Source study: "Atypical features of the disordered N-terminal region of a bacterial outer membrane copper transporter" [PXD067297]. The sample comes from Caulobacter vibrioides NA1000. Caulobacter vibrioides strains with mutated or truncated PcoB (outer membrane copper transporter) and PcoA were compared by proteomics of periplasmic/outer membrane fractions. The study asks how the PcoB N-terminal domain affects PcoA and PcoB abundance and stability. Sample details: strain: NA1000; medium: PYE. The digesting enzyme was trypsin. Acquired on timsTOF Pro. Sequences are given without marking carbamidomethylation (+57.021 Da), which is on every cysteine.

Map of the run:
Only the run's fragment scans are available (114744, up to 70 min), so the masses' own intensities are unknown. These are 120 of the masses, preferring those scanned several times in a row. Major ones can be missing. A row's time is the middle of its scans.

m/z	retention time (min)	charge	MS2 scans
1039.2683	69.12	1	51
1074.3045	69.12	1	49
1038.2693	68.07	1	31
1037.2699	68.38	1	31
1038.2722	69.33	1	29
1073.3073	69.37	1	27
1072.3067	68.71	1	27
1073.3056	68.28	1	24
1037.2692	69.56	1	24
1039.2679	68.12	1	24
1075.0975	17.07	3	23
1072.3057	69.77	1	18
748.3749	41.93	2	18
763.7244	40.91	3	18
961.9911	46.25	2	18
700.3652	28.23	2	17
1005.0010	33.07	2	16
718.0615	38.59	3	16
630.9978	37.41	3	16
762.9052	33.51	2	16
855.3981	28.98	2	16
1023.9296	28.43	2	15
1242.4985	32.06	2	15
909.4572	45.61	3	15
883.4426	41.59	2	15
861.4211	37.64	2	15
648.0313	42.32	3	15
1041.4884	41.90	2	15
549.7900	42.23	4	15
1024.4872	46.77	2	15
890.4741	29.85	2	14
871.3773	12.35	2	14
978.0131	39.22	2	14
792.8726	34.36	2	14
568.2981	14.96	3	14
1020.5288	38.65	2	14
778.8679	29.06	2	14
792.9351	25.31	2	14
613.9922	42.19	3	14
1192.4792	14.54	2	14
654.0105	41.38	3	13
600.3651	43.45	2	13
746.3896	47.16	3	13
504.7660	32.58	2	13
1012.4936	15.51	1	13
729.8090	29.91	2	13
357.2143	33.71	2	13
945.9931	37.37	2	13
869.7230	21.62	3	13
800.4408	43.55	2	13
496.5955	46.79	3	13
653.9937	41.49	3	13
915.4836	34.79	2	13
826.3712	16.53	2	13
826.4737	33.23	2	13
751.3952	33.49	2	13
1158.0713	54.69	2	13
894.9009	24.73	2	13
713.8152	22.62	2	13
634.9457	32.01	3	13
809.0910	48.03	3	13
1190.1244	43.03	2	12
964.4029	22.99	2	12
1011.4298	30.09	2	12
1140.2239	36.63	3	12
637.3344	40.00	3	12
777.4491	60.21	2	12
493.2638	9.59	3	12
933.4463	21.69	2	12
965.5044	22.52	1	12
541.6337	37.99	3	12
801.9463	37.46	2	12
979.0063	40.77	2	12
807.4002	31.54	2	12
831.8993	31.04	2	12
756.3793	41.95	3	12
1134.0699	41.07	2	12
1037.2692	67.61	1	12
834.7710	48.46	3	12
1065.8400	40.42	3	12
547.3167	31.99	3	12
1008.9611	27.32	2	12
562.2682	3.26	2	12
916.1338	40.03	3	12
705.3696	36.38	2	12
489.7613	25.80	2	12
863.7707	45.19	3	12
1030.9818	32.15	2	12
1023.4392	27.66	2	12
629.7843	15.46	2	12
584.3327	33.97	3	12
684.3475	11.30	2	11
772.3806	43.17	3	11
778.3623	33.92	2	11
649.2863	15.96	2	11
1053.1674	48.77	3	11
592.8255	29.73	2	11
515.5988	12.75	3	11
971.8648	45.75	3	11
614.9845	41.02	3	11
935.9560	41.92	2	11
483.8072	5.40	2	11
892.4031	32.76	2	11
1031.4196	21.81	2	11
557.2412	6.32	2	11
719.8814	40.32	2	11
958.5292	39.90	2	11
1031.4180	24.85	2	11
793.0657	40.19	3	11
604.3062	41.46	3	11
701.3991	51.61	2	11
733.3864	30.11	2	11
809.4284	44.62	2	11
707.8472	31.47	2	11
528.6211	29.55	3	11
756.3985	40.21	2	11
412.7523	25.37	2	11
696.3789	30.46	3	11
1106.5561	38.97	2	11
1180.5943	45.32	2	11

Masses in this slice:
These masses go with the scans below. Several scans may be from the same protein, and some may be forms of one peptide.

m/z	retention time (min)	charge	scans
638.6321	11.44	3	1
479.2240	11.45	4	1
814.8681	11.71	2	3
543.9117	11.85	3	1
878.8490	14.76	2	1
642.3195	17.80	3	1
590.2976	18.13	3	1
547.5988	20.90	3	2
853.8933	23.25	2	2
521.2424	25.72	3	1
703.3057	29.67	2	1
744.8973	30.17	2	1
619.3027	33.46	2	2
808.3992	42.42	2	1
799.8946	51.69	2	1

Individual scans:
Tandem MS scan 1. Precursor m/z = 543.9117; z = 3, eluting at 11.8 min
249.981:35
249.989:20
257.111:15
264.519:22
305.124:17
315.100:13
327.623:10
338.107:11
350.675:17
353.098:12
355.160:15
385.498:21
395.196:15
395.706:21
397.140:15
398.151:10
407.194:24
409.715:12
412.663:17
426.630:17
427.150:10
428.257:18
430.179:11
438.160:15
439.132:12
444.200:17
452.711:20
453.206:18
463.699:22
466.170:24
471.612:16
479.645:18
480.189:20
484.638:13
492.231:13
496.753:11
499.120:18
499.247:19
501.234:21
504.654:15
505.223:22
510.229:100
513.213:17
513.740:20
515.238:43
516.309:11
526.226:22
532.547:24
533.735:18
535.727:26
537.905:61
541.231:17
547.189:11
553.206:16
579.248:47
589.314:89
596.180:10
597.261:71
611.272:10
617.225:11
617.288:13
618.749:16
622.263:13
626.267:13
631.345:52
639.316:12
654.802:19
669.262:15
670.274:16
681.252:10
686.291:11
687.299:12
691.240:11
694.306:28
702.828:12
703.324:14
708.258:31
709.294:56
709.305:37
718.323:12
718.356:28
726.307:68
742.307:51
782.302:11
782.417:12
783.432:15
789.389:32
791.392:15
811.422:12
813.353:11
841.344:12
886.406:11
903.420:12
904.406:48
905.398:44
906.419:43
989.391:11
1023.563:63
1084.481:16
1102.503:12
Best candidate: SHGDLSEN[Deamidated]AEYHAAK (0.99)
Protein: Transcription elongation factor GreA (greA, B8H1V7)
Assigned peaks:
* 350.675 = y6-H2O++
* 395.196 = y7++
* 397.140 = b4
* 412.663 = b8-NH3++
* 444.200 = y8-NH3++
* 452.711 = y8++
* 510.229 = b5
* 537.905 = parent-H2O+++
* 579.248 = b6-H2O
* 589.314 = y5
* 597.261 = b6
* 617.288 = y11++
* 694.306 = y13-H2O++
* 703.324 = y13++
* 718.356 = y6
* 726.307 = b7
* 742.307 = b14++
* 789.389 = y7
* 841.344 = b8
* 886.406 = y8-H2O
* 904.406 = y8

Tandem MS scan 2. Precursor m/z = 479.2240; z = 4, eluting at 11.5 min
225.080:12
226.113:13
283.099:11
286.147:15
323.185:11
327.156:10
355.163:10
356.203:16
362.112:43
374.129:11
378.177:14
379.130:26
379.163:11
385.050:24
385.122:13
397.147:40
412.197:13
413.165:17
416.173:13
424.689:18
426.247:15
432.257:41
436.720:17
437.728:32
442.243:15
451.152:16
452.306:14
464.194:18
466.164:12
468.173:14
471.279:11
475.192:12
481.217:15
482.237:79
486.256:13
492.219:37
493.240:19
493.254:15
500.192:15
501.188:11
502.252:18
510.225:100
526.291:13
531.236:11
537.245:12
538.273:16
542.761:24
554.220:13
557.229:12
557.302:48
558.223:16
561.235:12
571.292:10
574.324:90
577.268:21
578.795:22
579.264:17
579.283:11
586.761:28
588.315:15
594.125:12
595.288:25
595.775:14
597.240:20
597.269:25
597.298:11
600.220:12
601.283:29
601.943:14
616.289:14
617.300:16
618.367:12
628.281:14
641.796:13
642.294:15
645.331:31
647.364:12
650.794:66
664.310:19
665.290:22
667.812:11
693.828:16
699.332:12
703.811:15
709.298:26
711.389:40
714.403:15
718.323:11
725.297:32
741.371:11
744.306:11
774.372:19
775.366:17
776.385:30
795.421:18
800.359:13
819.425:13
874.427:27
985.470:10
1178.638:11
Relative to scan 1, the neutral mass is about 284.15 Da heavier. The peaks in common include scan 1's b4, b5 and b6.
Best candidate: SHGDLSENAEYHAAKER (0.99)
Protein: Transcription elongation factor GreA (greA, B8H1V7)
Assigned peaks:
* 286.147 = y2-H2O
* 356.203 = y6++
* 379.130 = b4-H2O
* 397.147 = b4
* 432.257 = y3
* 437.728 = y7++
* 482.237 = a5
* 492.219 = b5-H2O
* 493.240 = y8-H2O++
* 502.252 = y8++
* 510.225 = b5
* 557.302 = y5-NH3
* 574.324 = y5
* 579.264 = b6-H2O
* 597.269 = b6
* 650.794 = y11-NH3++
* 693.828 = y12-H2O++
* 711.389 = y6
* 985.470 = y8-H2O

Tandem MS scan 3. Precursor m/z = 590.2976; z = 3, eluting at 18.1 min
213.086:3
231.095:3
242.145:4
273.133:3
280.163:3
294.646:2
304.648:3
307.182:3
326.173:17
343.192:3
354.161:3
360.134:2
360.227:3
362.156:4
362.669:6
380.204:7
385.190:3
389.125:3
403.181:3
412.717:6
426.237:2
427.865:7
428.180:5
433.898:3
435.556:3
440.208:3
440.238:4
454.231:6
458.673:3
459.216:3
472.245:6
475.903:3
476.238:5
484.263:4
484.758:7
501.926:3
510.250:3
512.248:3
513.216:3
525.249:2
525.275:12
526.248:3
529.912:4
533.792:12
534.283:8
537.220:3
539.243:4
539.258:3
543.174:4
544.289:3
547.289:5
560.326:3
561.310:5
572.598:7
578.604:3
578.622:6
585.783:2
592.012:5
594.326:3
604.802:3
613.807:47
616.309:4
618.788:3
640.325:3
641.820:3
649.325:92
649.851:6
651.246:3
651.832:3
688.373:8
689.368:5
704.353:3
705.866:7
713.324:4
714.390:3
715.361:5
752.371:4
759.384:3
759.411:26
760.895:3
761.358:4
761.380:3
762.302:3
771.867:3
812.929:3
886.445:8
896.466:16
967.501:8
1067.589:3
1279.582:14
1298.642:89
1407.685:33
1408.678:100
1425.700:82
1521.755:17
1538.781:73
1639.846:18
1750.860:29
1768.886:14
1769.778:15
Best candidate: ETLQACVAHAQEAGRK (0.99)
Protein: PTS system, IIA component (CCNA_00240, A0A0H3C6B5)
Assigned peaks:
* 213.086 = b2-H2O
* 231.095 = b2
* 326.173 = b3-H2O
* 360.134 = int QAC
* 380.204 = y7++
* 454.231 = b4-H2O
* 472.245 = b4
* 475.903 = y13+++
* 476.238 = y13+++ 13C
* 484.263 = y9++
* 525.275 = b5-H2O
* 526.248 = b5-NH3
* 533.792 = y10++
* 560.326 = y5
* 604.802 = y11-H2O++
* 613.807 = y11++
* 640.325 = y12-H2O++
* 649.325 = y12++
* 688.373 = y6
* 704.353 = y13-H2O++
* 759.411 = y7
* 760.895 = y14-H2O++
* 761.380 = y14-NH3++
* 896.466 = y8
* 967.501 = y9
* 1407.685 = y13-H2O
* 1408.678 = y13-NH3
* 1425.700 = y13
* 1521.755 = y14-NH3
* 1538.781 = y14
* 1639.846 = y15
* 1768.886 = parent

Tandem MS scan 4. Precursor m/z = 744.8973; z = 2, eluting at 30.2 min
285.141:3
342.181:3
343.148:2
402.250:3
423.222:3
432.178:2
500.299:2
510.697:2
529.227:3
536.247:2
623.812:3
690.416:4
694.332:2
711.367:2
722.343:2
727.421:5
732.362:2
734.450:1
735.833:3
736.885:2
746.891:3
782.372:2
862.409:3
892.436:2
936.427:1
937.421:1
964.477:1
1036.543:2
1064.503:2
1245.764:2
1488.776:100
Best candidate: no reliable match

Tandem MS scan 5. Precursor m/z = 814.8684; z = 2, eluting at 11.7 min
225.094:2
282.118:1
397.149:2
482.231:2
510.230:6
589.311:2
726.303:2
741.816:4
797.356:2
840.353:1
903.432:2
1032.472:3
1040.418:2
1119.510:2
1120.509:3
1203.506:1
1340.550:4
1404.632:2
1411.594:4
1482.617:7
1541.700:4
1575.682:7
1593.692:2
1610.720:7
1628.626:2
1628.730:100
Against scan 1, the neutral mass is about 0.99 Da lighter. The peaks in common include that scan's b4, b5, b7 and y5. Moved by the same mass, divided by the ion's charge: that scan's b8 to 840.353, b14++ to 741.816, y8 to 903.432.
Best candidate: SHGDLSENAEYHAAK (0.99)
Protein: Transcription elongation factor GreA (greA, B8H1V7)
Assigned peaks:
* 225.094 = b2
* 282.118 = b3
* 397.149 = b4
* 510.230 = b5
* 589.311 = y5
* 726.303 = b7
* 741.816 = b14++
* 840.353 = b8
* 903.432 = y8
* 1032.472 = y9
* 1040.418 = b10
* 1119.510 = y10
* 1203.506 = b11
* 1340.550 = b12
* 1404.632 = y13
* 1411.594 = b13
* 1482.617 = b14
* 1541.700 = y14
* 1628.730 = parent

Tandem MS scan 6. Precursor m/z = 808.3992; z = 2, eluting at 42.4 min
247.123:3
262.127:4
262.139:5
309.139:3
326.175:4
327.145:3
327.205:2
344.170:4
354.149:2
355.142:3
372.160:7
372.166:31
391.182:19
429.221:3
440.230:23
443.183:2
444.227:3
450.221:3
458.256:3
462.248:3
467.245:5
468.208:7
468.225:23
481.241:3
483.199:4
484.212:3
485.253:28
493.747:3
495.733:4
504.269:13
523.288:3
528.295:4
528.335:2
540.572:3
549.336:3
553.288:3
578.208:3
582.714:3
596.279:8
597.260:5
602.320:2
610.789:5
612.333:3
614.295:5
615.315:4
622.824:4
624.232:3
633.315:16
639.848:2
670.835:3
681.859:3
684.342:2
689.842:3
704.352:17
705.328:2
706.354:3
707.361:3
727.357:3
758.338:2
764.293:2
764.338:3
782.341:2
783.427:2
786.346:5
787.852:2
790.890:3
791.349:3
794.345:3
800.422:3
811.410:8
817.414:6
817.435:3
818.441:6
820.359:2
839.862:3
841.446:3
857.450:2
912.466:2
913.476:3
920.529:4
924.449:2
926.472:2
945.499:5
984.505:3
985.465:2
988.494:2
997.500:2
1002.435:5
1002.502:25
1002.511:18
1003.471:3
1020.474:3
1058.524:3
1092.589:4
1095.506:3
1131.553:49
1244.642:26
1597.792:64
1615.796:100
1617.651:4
Best candidate: QGWIEGQIAEIEDK (0.99)
Protein: Transcription elongation factor GreA (greA, B8H1V7)
Assigned peaks:
* 262.139 = y2
* 344.170 = a3
* 354.149 = b3-H2O
* 355.142 = b3-NH3
* 372.166 = b3
* 391.182 = y3
* 467.245 = b4-H2O
* 468.225 = b4-NH3
* 485.253 = b4
* 504.269 = y4
* 596.279 = b5-H2O
* 597.260 = b5-NH3
* 614.295 = b5
* 622.824 = y11++
* 633.315 = y5
* 704.352 = y6
* 707.361 = y12-NH3++
* 782.341 = b7-NH3
* 817.435 = y7
* 912.466 = b8
* 913.476 = b8 13C
* 945.499 = y8
* 984.505 = y9-H2O
* 1002.511 = y9
* 1095.506 = b10-NH3
* 1131.553 = y10
* 1244.642 = y11
* 1615.796 = parent

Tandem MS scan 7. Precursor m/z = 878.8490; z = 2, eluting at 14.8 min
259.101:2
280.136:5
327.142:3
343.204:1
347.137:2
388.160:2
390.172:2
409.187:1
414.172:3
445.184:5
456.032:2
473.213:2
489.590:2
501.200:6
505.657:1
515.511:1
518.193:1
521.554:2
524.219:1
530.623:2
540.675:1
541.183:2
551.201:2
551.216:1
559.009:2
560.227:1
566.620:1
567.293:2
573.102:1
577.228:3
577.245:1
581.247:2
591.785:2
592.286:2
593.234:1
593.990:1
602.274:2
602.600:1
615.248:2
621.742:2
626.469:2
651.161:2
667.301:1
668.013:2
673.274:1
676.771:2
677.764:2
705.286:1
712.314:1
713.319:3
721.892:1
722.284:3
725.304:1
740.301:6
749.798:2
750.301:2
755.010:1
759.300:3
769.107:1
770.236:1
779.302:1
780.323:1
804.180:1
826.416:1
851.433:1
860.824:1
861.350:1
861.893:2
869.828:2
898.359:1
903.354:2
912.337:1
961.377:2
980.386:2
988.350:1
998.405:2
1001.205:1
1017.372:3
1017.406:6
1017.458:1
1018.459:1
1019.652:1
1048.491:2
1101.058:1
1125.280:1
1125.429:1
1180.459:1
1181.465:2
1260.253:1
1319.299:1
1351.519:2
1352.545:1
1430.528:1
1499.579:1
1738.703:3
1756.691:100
Best candidate: no peptide assigned

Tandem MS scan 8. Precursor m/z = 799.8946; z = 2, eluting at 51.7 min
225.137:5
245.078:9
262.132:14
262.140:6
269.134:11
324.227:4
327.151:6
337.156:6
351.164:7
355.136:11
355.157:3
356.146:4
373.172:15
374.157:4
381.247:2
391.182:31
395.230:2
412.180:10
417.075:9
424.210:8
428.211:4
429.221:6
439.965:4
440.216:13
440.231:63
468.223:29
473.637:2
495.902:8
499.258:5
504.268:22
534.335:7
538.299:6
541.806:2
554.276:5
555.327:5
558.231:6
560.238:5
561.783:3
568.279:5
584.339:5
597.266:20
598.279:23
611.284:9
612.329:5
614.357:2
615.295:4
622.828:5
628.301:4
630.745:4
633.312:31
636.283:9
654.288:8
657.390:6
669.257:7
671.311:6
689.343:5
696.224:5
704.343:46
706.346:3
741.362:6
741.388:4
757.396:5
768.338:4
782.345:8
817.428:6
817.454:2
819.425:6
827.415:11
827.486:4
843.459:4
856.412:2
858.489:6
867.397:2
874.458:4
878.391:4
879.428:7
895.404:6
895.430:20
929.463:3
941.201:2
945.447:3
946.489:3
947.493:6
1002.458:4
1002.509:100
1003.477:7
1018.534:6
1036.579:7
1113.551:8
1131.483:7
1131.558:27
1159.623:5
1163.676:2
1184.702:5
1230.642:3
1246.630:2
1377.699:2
Against scan 6, this peptide measures about 17.01 Da lighter. Shared peaks include scan 6's y3, y4, y5, y6, y7, y9, y10 and y11++.
Best candidate: [Gln->pyro-Glu]-QGWIEGQIAEIEDK (0.90)
Protein: Transcription elongation factor GreA (greA, B8H1V7)
Assigned peaks:
* 245.078 = int ED
* 262.140 = y2
* 355.136 = b3
* 373.172 = y3-H2O
* 374.157 = y3-NH3
* 391.182 = y3
* 428.211 = int IEGQ
* 440.231 = a4
* 468.223 = b4
* 504.268 = y4
* 597.266 = b5
* 615.295 = y5-H2O
* 622.828 = y11++
* 633.312 = y5
* 636.283 = b6-H2O
* 654.288 = b6
* 704.343 = y6
* 782.345 = b7
* 817.428 = y7
* 895.430 = b8
* 1002.509 = y9
* 1113.551 = y10-H2O
* 1131.558 = y10

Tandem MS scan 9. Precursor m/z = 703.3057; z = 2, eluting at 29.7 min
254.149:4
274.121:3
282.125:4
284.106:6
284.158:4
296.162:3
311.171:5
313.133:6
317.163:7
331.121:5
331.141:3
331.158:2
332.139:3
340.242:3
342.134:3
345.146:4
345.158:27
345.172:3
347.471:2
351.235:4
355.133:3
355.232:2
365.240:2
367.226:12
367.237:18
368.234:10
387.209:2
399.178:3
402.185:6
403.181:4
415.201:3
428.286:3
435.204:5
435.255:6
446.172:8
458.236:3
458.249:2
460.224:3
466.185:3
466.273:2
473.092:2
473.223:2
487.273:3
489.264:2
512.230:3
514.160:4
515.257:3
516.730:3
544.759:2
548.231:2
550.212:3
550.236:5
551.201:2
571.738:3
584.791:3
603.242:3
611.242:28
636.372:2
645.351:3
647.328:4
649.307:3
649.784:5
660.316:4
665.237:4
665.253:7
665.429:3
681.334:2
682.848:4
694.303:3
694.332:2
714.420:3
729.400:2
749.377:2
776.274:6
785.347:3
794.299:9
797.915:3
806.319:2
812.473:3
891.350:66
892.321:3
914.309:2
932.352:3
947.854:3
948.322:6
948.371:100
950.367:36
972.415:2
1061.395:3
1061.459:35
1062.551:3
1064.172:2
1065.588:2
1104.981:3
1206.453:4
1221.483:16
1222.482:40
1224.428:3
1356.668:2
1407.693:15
Best candidate: AICIGPEDDMER (0.99)
Protein: PTS system, IIA component (CCNA_00240, A0A0H3C6B5)
Assigned peaks:
* 274.121 = int IC
* 317.163 = a3
* 331.141 = int CIG
* 345.158 = b3
* 435.204 = y3
* 446.172 = y7++
* 458.249 = b4
* 466.185 = y8-NH3++
* 515.257 = b5
* 550.236 = y4
* 611.242 = y10++
* 665.253 = y5
* 694.303 = parent-H2O++
* 776.274 = y6-H2O
* 794.299 = y6
* 891.350 = y7
* 948.371 = y8
* 1061.459 = y9
* 1221.483 = y10

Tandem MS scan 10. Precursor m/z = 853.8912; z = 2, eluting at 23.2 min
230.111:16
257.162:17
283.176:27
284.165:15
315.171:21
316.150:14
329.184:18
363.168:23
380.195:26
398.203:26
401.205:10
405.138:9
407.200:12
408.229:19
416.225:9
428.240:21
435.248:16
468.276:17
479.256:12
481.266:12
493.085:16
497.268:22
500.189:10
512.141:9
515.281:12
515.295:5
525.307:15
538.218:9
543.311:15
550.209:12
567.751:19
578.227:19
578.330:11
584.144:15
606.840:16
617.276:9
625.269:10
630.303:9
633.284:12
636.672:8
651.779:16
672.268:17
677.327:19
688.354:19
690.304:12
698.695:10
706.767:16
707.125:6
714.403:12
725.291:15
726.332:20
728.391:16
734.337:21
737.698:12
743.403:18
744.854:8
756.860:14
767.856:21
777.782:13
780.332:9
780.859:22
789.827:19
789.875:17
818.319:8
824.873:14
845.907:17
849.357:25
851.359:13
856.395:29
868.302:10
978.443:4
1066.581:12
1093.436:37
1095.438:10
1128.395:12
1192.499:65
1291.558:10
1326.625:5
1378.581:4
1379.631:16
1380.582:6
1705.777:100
Best candidate: GATVSVVDEDTEEEAR (0.99)
Protein: Transcription elongation factor GreA (greA, B8H1V7)
Assigned peaks:
* 230.111 = b3
* 329.184 = b4
* 398.203 = b5-H2O
* 401.205 = int SVVD
* 497.268 = b6-H2O
* 515.281 = b6
* 538.218 = y9-H2O++
* 633.284 = y5
* 734.337 = y6
* 780.859 = y14-H2O++
* 789.875 = y14++
* 849.357 = y7
* 1093.436 = y9
* 1192.499 = y10
* 1291.558 = y11
* 1378.581 = y12

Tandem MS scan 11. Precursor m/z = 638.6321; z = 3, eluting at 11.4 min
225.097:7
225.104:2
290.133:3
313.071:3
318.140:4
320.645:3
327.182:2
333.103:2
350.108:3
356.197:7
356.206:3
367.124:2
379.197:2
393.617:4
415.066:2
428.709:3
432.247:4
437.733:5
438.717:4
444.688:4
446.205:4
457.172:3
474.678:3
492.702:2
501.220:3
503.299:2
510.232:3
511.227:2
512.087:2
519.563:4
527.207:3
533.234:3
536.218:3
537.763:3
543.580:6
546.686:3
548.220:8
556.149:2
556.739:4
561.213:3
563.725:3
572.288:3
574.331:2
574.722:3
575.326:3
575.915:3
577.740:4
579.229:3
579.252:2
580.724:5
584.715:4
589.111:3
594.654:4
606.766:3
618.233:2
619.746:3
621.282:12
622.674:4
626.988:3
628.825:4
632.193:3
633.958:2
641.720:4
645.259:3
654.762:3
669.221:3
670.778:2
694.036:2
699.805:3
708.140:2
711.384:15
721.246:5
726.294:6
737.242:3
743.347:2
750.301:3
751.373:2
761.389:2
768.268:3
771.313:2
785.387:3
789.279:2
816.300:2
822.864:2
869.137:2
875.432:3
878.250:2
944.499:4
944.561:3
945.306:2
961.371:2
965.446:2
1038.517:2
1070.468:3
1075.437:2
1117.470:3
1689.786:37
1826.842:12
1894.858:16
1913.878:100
Same neutral mass as scan 2, in a different charge state and at about the same time. Recurring here: scan 2's b5, y5, y6, y6++ and y7++.
Best candidate: SHGDLSENAEYHAAKER (0.99)
Protein: Transcription elongation factor GreA (greA, B8H1V7)
Assigned peaks:
* 225.097 = b2
* 290.133 = b6-H2O++
* 356.197 = y6++
* 437.733 = y7++
* 503.299 = y4
* 510.232 = b5
* 537.763 = y9++
* 574.331 = y5
* 579.252 = b6-H2O
* 670.778 = b12++
* 711.384 = y6
* 726.294 = b7
* 1689.786 = y15
* 1826.842 = y16
* 1913.878 = parent

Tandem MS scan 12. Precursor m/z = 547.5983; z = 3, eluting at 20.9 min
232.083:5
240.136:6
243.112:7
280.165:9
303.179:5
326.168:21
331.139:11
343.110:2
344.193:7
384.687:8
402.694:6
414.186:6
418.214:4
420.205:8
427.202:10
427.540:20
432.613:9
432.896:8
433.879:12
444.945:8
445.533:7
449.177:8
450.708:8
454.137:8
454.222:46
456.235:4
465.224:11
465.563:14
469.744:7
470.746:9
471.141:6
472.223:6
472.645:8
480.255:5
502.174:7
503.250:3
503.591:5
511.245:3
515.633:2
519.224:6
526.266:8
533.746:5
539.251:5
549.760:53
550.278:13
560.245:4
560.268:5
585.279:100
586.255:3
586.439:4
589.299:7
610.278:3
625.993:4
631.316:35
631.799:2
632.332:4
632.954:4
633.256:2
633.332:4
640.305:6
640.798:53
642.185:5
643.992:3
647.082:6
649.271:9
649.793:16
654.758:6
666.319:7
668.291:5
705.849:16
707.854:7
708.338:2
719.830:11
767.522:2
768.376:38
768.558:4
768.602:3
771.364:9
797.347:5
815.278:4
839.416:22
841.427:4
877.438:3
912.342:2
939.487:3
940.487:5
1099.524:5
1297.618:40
Compared with scan 3, this peptide measures about 128.10 Da lighter. Moved by the same mass, divided by the ion's charge: that scan's y7 to 631.316 (y6 here), y8 to 768.376 (y7 here), y9 to 839.416 (y8 here), y9++ to 420.205 (y8++ here), y10++ to 469.744 (y9++ here).
Best candidate: ETLQACVAHAQEAGR (0.99)
Protein: PTS system, IIA component (CCNA_00240, A0A0H3C6B5)
Assigned peaks:
* 303.179 = y3
* 326.168 = b3-H2O
* 384.687 = y7++
* 420.205 = y8++
* 454.222 = b4-H2O
* 469.744 = y9++
* 549.760 = y10++
* 585.279 = y11++
* 631.316 = y6
* 640.305 = y12-H2O++
* 640.798 = y12-NH3++
* 705.849 = y13++
* 768.376 = y7
* 839.416 = y8
* 1297.618 = y12

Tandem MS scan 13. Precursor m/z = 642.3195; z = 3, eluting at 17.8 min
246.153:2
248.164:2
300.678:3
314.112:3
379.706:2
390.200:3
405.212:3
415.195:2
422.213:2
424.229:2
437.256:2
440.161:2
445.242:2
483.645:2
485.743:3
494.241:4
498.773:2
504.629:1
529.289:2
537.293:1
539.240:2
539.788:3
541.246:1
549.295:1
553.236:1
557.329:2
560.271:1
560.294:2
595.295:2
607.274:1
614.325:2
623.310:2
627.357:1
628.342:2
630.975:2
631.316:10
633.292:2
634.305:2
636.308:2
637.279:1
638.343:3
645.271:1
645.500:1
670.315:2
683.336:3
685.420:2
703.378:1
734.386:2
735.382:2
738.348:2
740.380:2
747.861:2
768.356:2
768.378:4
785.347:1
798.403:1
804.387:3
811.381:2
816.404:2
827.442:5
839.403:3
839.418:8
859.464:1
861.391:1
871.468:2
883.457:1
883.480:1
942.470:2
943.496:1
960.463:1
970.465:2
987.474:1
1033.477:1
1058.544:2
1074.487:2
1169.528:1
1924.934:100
Compared with scan 12, the neutral mass is about 284.16 Da heavier. The peaks in common include that scan's y6, y7 and y8.
Best candidate: QRETLQACVAHAQEAGR (0.99)
Protein: PTS system, IIA component (CCNA_00240, A0A0H3C6B5)
Assigned peaks:
* 405.212 = b7-H2O++
* 415.195 = y4-NH3
* 494.241 = b8++
* 541.246 = y10-NH3++
* 560.271 = y5
* 628.342 = b5
* 631.316 = y6
* 636.308 = parent-H2O+++
* 683.336 = b12++
* 738.348 = b13-H2O++
* 747.861 = y14-NH3++
* 768.378 = y7
* 827.442 = b7
* 839.418 = y8
* 987.474 = b8
* 1169.528 = y11

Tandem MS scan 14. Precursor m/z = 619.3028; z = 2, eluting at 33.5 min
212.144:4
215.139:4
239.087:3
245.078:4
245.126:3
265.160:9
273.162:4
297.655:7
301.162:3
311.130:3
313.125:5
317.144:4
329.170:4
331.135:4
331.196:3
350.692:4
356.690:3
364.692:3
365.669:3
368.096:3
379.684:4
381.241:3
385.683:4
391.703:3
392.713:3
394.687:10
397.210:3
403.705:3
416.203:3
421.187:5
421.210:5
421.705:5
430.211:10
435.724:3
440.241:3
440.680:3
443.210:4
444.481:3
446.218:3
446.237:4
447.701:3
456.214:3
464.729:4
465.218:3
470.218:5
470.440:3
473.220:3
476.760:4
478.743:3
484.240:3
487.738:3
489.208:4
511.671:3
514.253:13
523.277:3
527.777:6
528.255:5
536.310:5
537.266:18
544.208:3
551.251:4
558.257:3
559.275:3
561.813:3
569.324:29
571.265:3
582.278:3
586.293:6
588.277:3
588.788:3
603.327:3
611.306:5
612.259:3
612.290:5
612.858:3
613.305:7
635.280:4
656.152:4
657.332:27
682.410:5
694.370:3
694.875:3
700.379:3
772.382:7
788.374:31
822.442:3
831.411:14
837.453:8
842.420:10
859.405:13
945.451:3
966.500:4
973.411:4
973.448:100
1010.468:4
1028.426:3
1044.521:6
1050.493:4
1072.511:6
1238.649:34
Best candidate: none found

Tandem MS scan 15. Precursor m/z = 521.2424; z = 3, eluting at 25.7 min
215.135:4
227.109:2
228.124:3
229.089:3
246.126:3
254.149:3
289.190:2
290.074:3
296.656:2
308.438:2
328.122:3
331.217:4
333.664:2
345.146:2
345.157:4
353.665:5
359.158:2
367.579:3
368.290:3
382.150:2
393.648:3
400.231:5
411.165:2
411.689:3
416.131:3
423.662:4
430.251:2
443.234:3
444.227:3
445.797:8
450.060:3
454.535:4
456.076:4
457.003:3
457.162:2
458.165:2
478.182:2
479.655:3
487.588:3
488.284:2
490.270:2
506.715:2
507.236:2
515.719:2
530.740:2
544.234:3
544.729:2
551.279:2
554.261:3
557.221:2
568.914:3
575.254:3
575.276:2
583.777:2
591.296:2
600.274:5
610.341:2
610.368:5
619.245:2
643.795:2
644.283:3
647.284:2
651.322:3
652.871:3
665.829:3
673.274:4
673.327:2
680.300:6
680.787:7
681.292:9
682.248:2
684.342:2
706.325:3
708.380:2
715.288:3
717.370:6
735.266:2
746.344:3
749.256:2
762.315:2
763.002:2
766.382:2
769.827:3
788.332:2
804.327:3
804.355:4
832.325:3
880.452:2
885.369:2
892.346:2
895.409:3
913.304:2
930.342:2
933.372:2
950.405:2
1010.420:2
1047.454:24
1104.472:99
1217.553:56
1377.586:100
Compared with scan 9, the neutral mass is about 156.11 Da heavier. Recurring here: that scan's b3. Moved by the same mass: scan 9's y6 to 950.405 (y7 here), y7 to 1047.454 (y8 here), y8 to 1104.472 (y9 here), y9 to 1217.553 (y10 here), y10 to 1377.586 (y11 here).
Best candidate: AICIGPEDDMERR (0.99)
Protein: PTS system, IIA component (CCNA_00240, A0A0H3C6B5)
Assigned peaks:
* 331.217 = y2
* 345.157 = b3
* 353.665 = y5++
* 443.234 = y3-NH3
* 444.227 = int ICIG
* 515.719 = y8-NH3++
* 544.234 = y9-NH3++
* 591.296 = y4
* 600.274 = y10-H2O++
* 680.300 = y11-H2O++
* 680.787 = y11-NH3++
* 681.292 = y11-NH3++ 13C
* 706.325 = y5
* 804.327 = y6-NH3
* 933.372 = y7-NH3
* 950.405 = y7
* 1047.454 = y8
* 1104.472 = y9
* 1217.553 = y10
* 1377.586 = y11

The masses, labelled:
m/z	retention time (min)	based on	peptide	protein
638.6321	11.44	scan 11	SHGDLSENAEYHAAKER	greA
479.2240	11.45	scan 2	SHGDLSENAEYHAAKER	greA
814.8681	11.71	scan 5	SHGDLSENAEYHAAK	greA
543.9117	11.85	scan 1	SHGDLSEN[Deamidated]AEYHAAK	greA
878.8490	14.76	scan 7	unknown	-
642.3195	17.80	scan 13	QRETLQACVAHAQEAGR	PTS system, IIA component (A0A0H3C6B5)
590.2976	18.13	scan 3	ETLQACVAHAQEAGRK	PTS system, IIA component (A0A0H3C6B5)
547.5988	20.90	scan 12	ETLQACVAHAQEAGR	PTS system, IIA component (A0A0H3C6B5)
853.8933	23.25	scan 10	GATVSVVDEDTEEEAR	greA
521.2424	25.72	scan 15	AICIGPEDDMERR	PTS system, IIA component (A0A0H3C6B5)
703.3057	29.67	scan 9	AICIGPEDDMER	PTS system, IIA component (A0A0H3C6B5)
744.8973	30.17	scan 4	unknown	-
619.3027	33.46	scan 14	unknown	-
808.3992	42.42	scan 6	QGWIEGQIAEIEDK	greA
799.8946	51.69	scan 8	[Gln->pyro-Glu]-QGWIEGQIAEIEDK	greA

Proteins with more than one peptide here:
- Scans 1, 2, 5, 6, 8, 10 and 11: 4 peptides of Transcription elongation factor GreA (greA, B8H1V7). These scans cover residues 38-68 and 88-103 of its 157 residues.
- Scans 3, 9, 12, 13 and 15: 5 peptides of PTS system, IIA component (CCNA_00240, A0A0H3C6B5). These scans cover residues 32-44 and 105-122 of its 135 residues.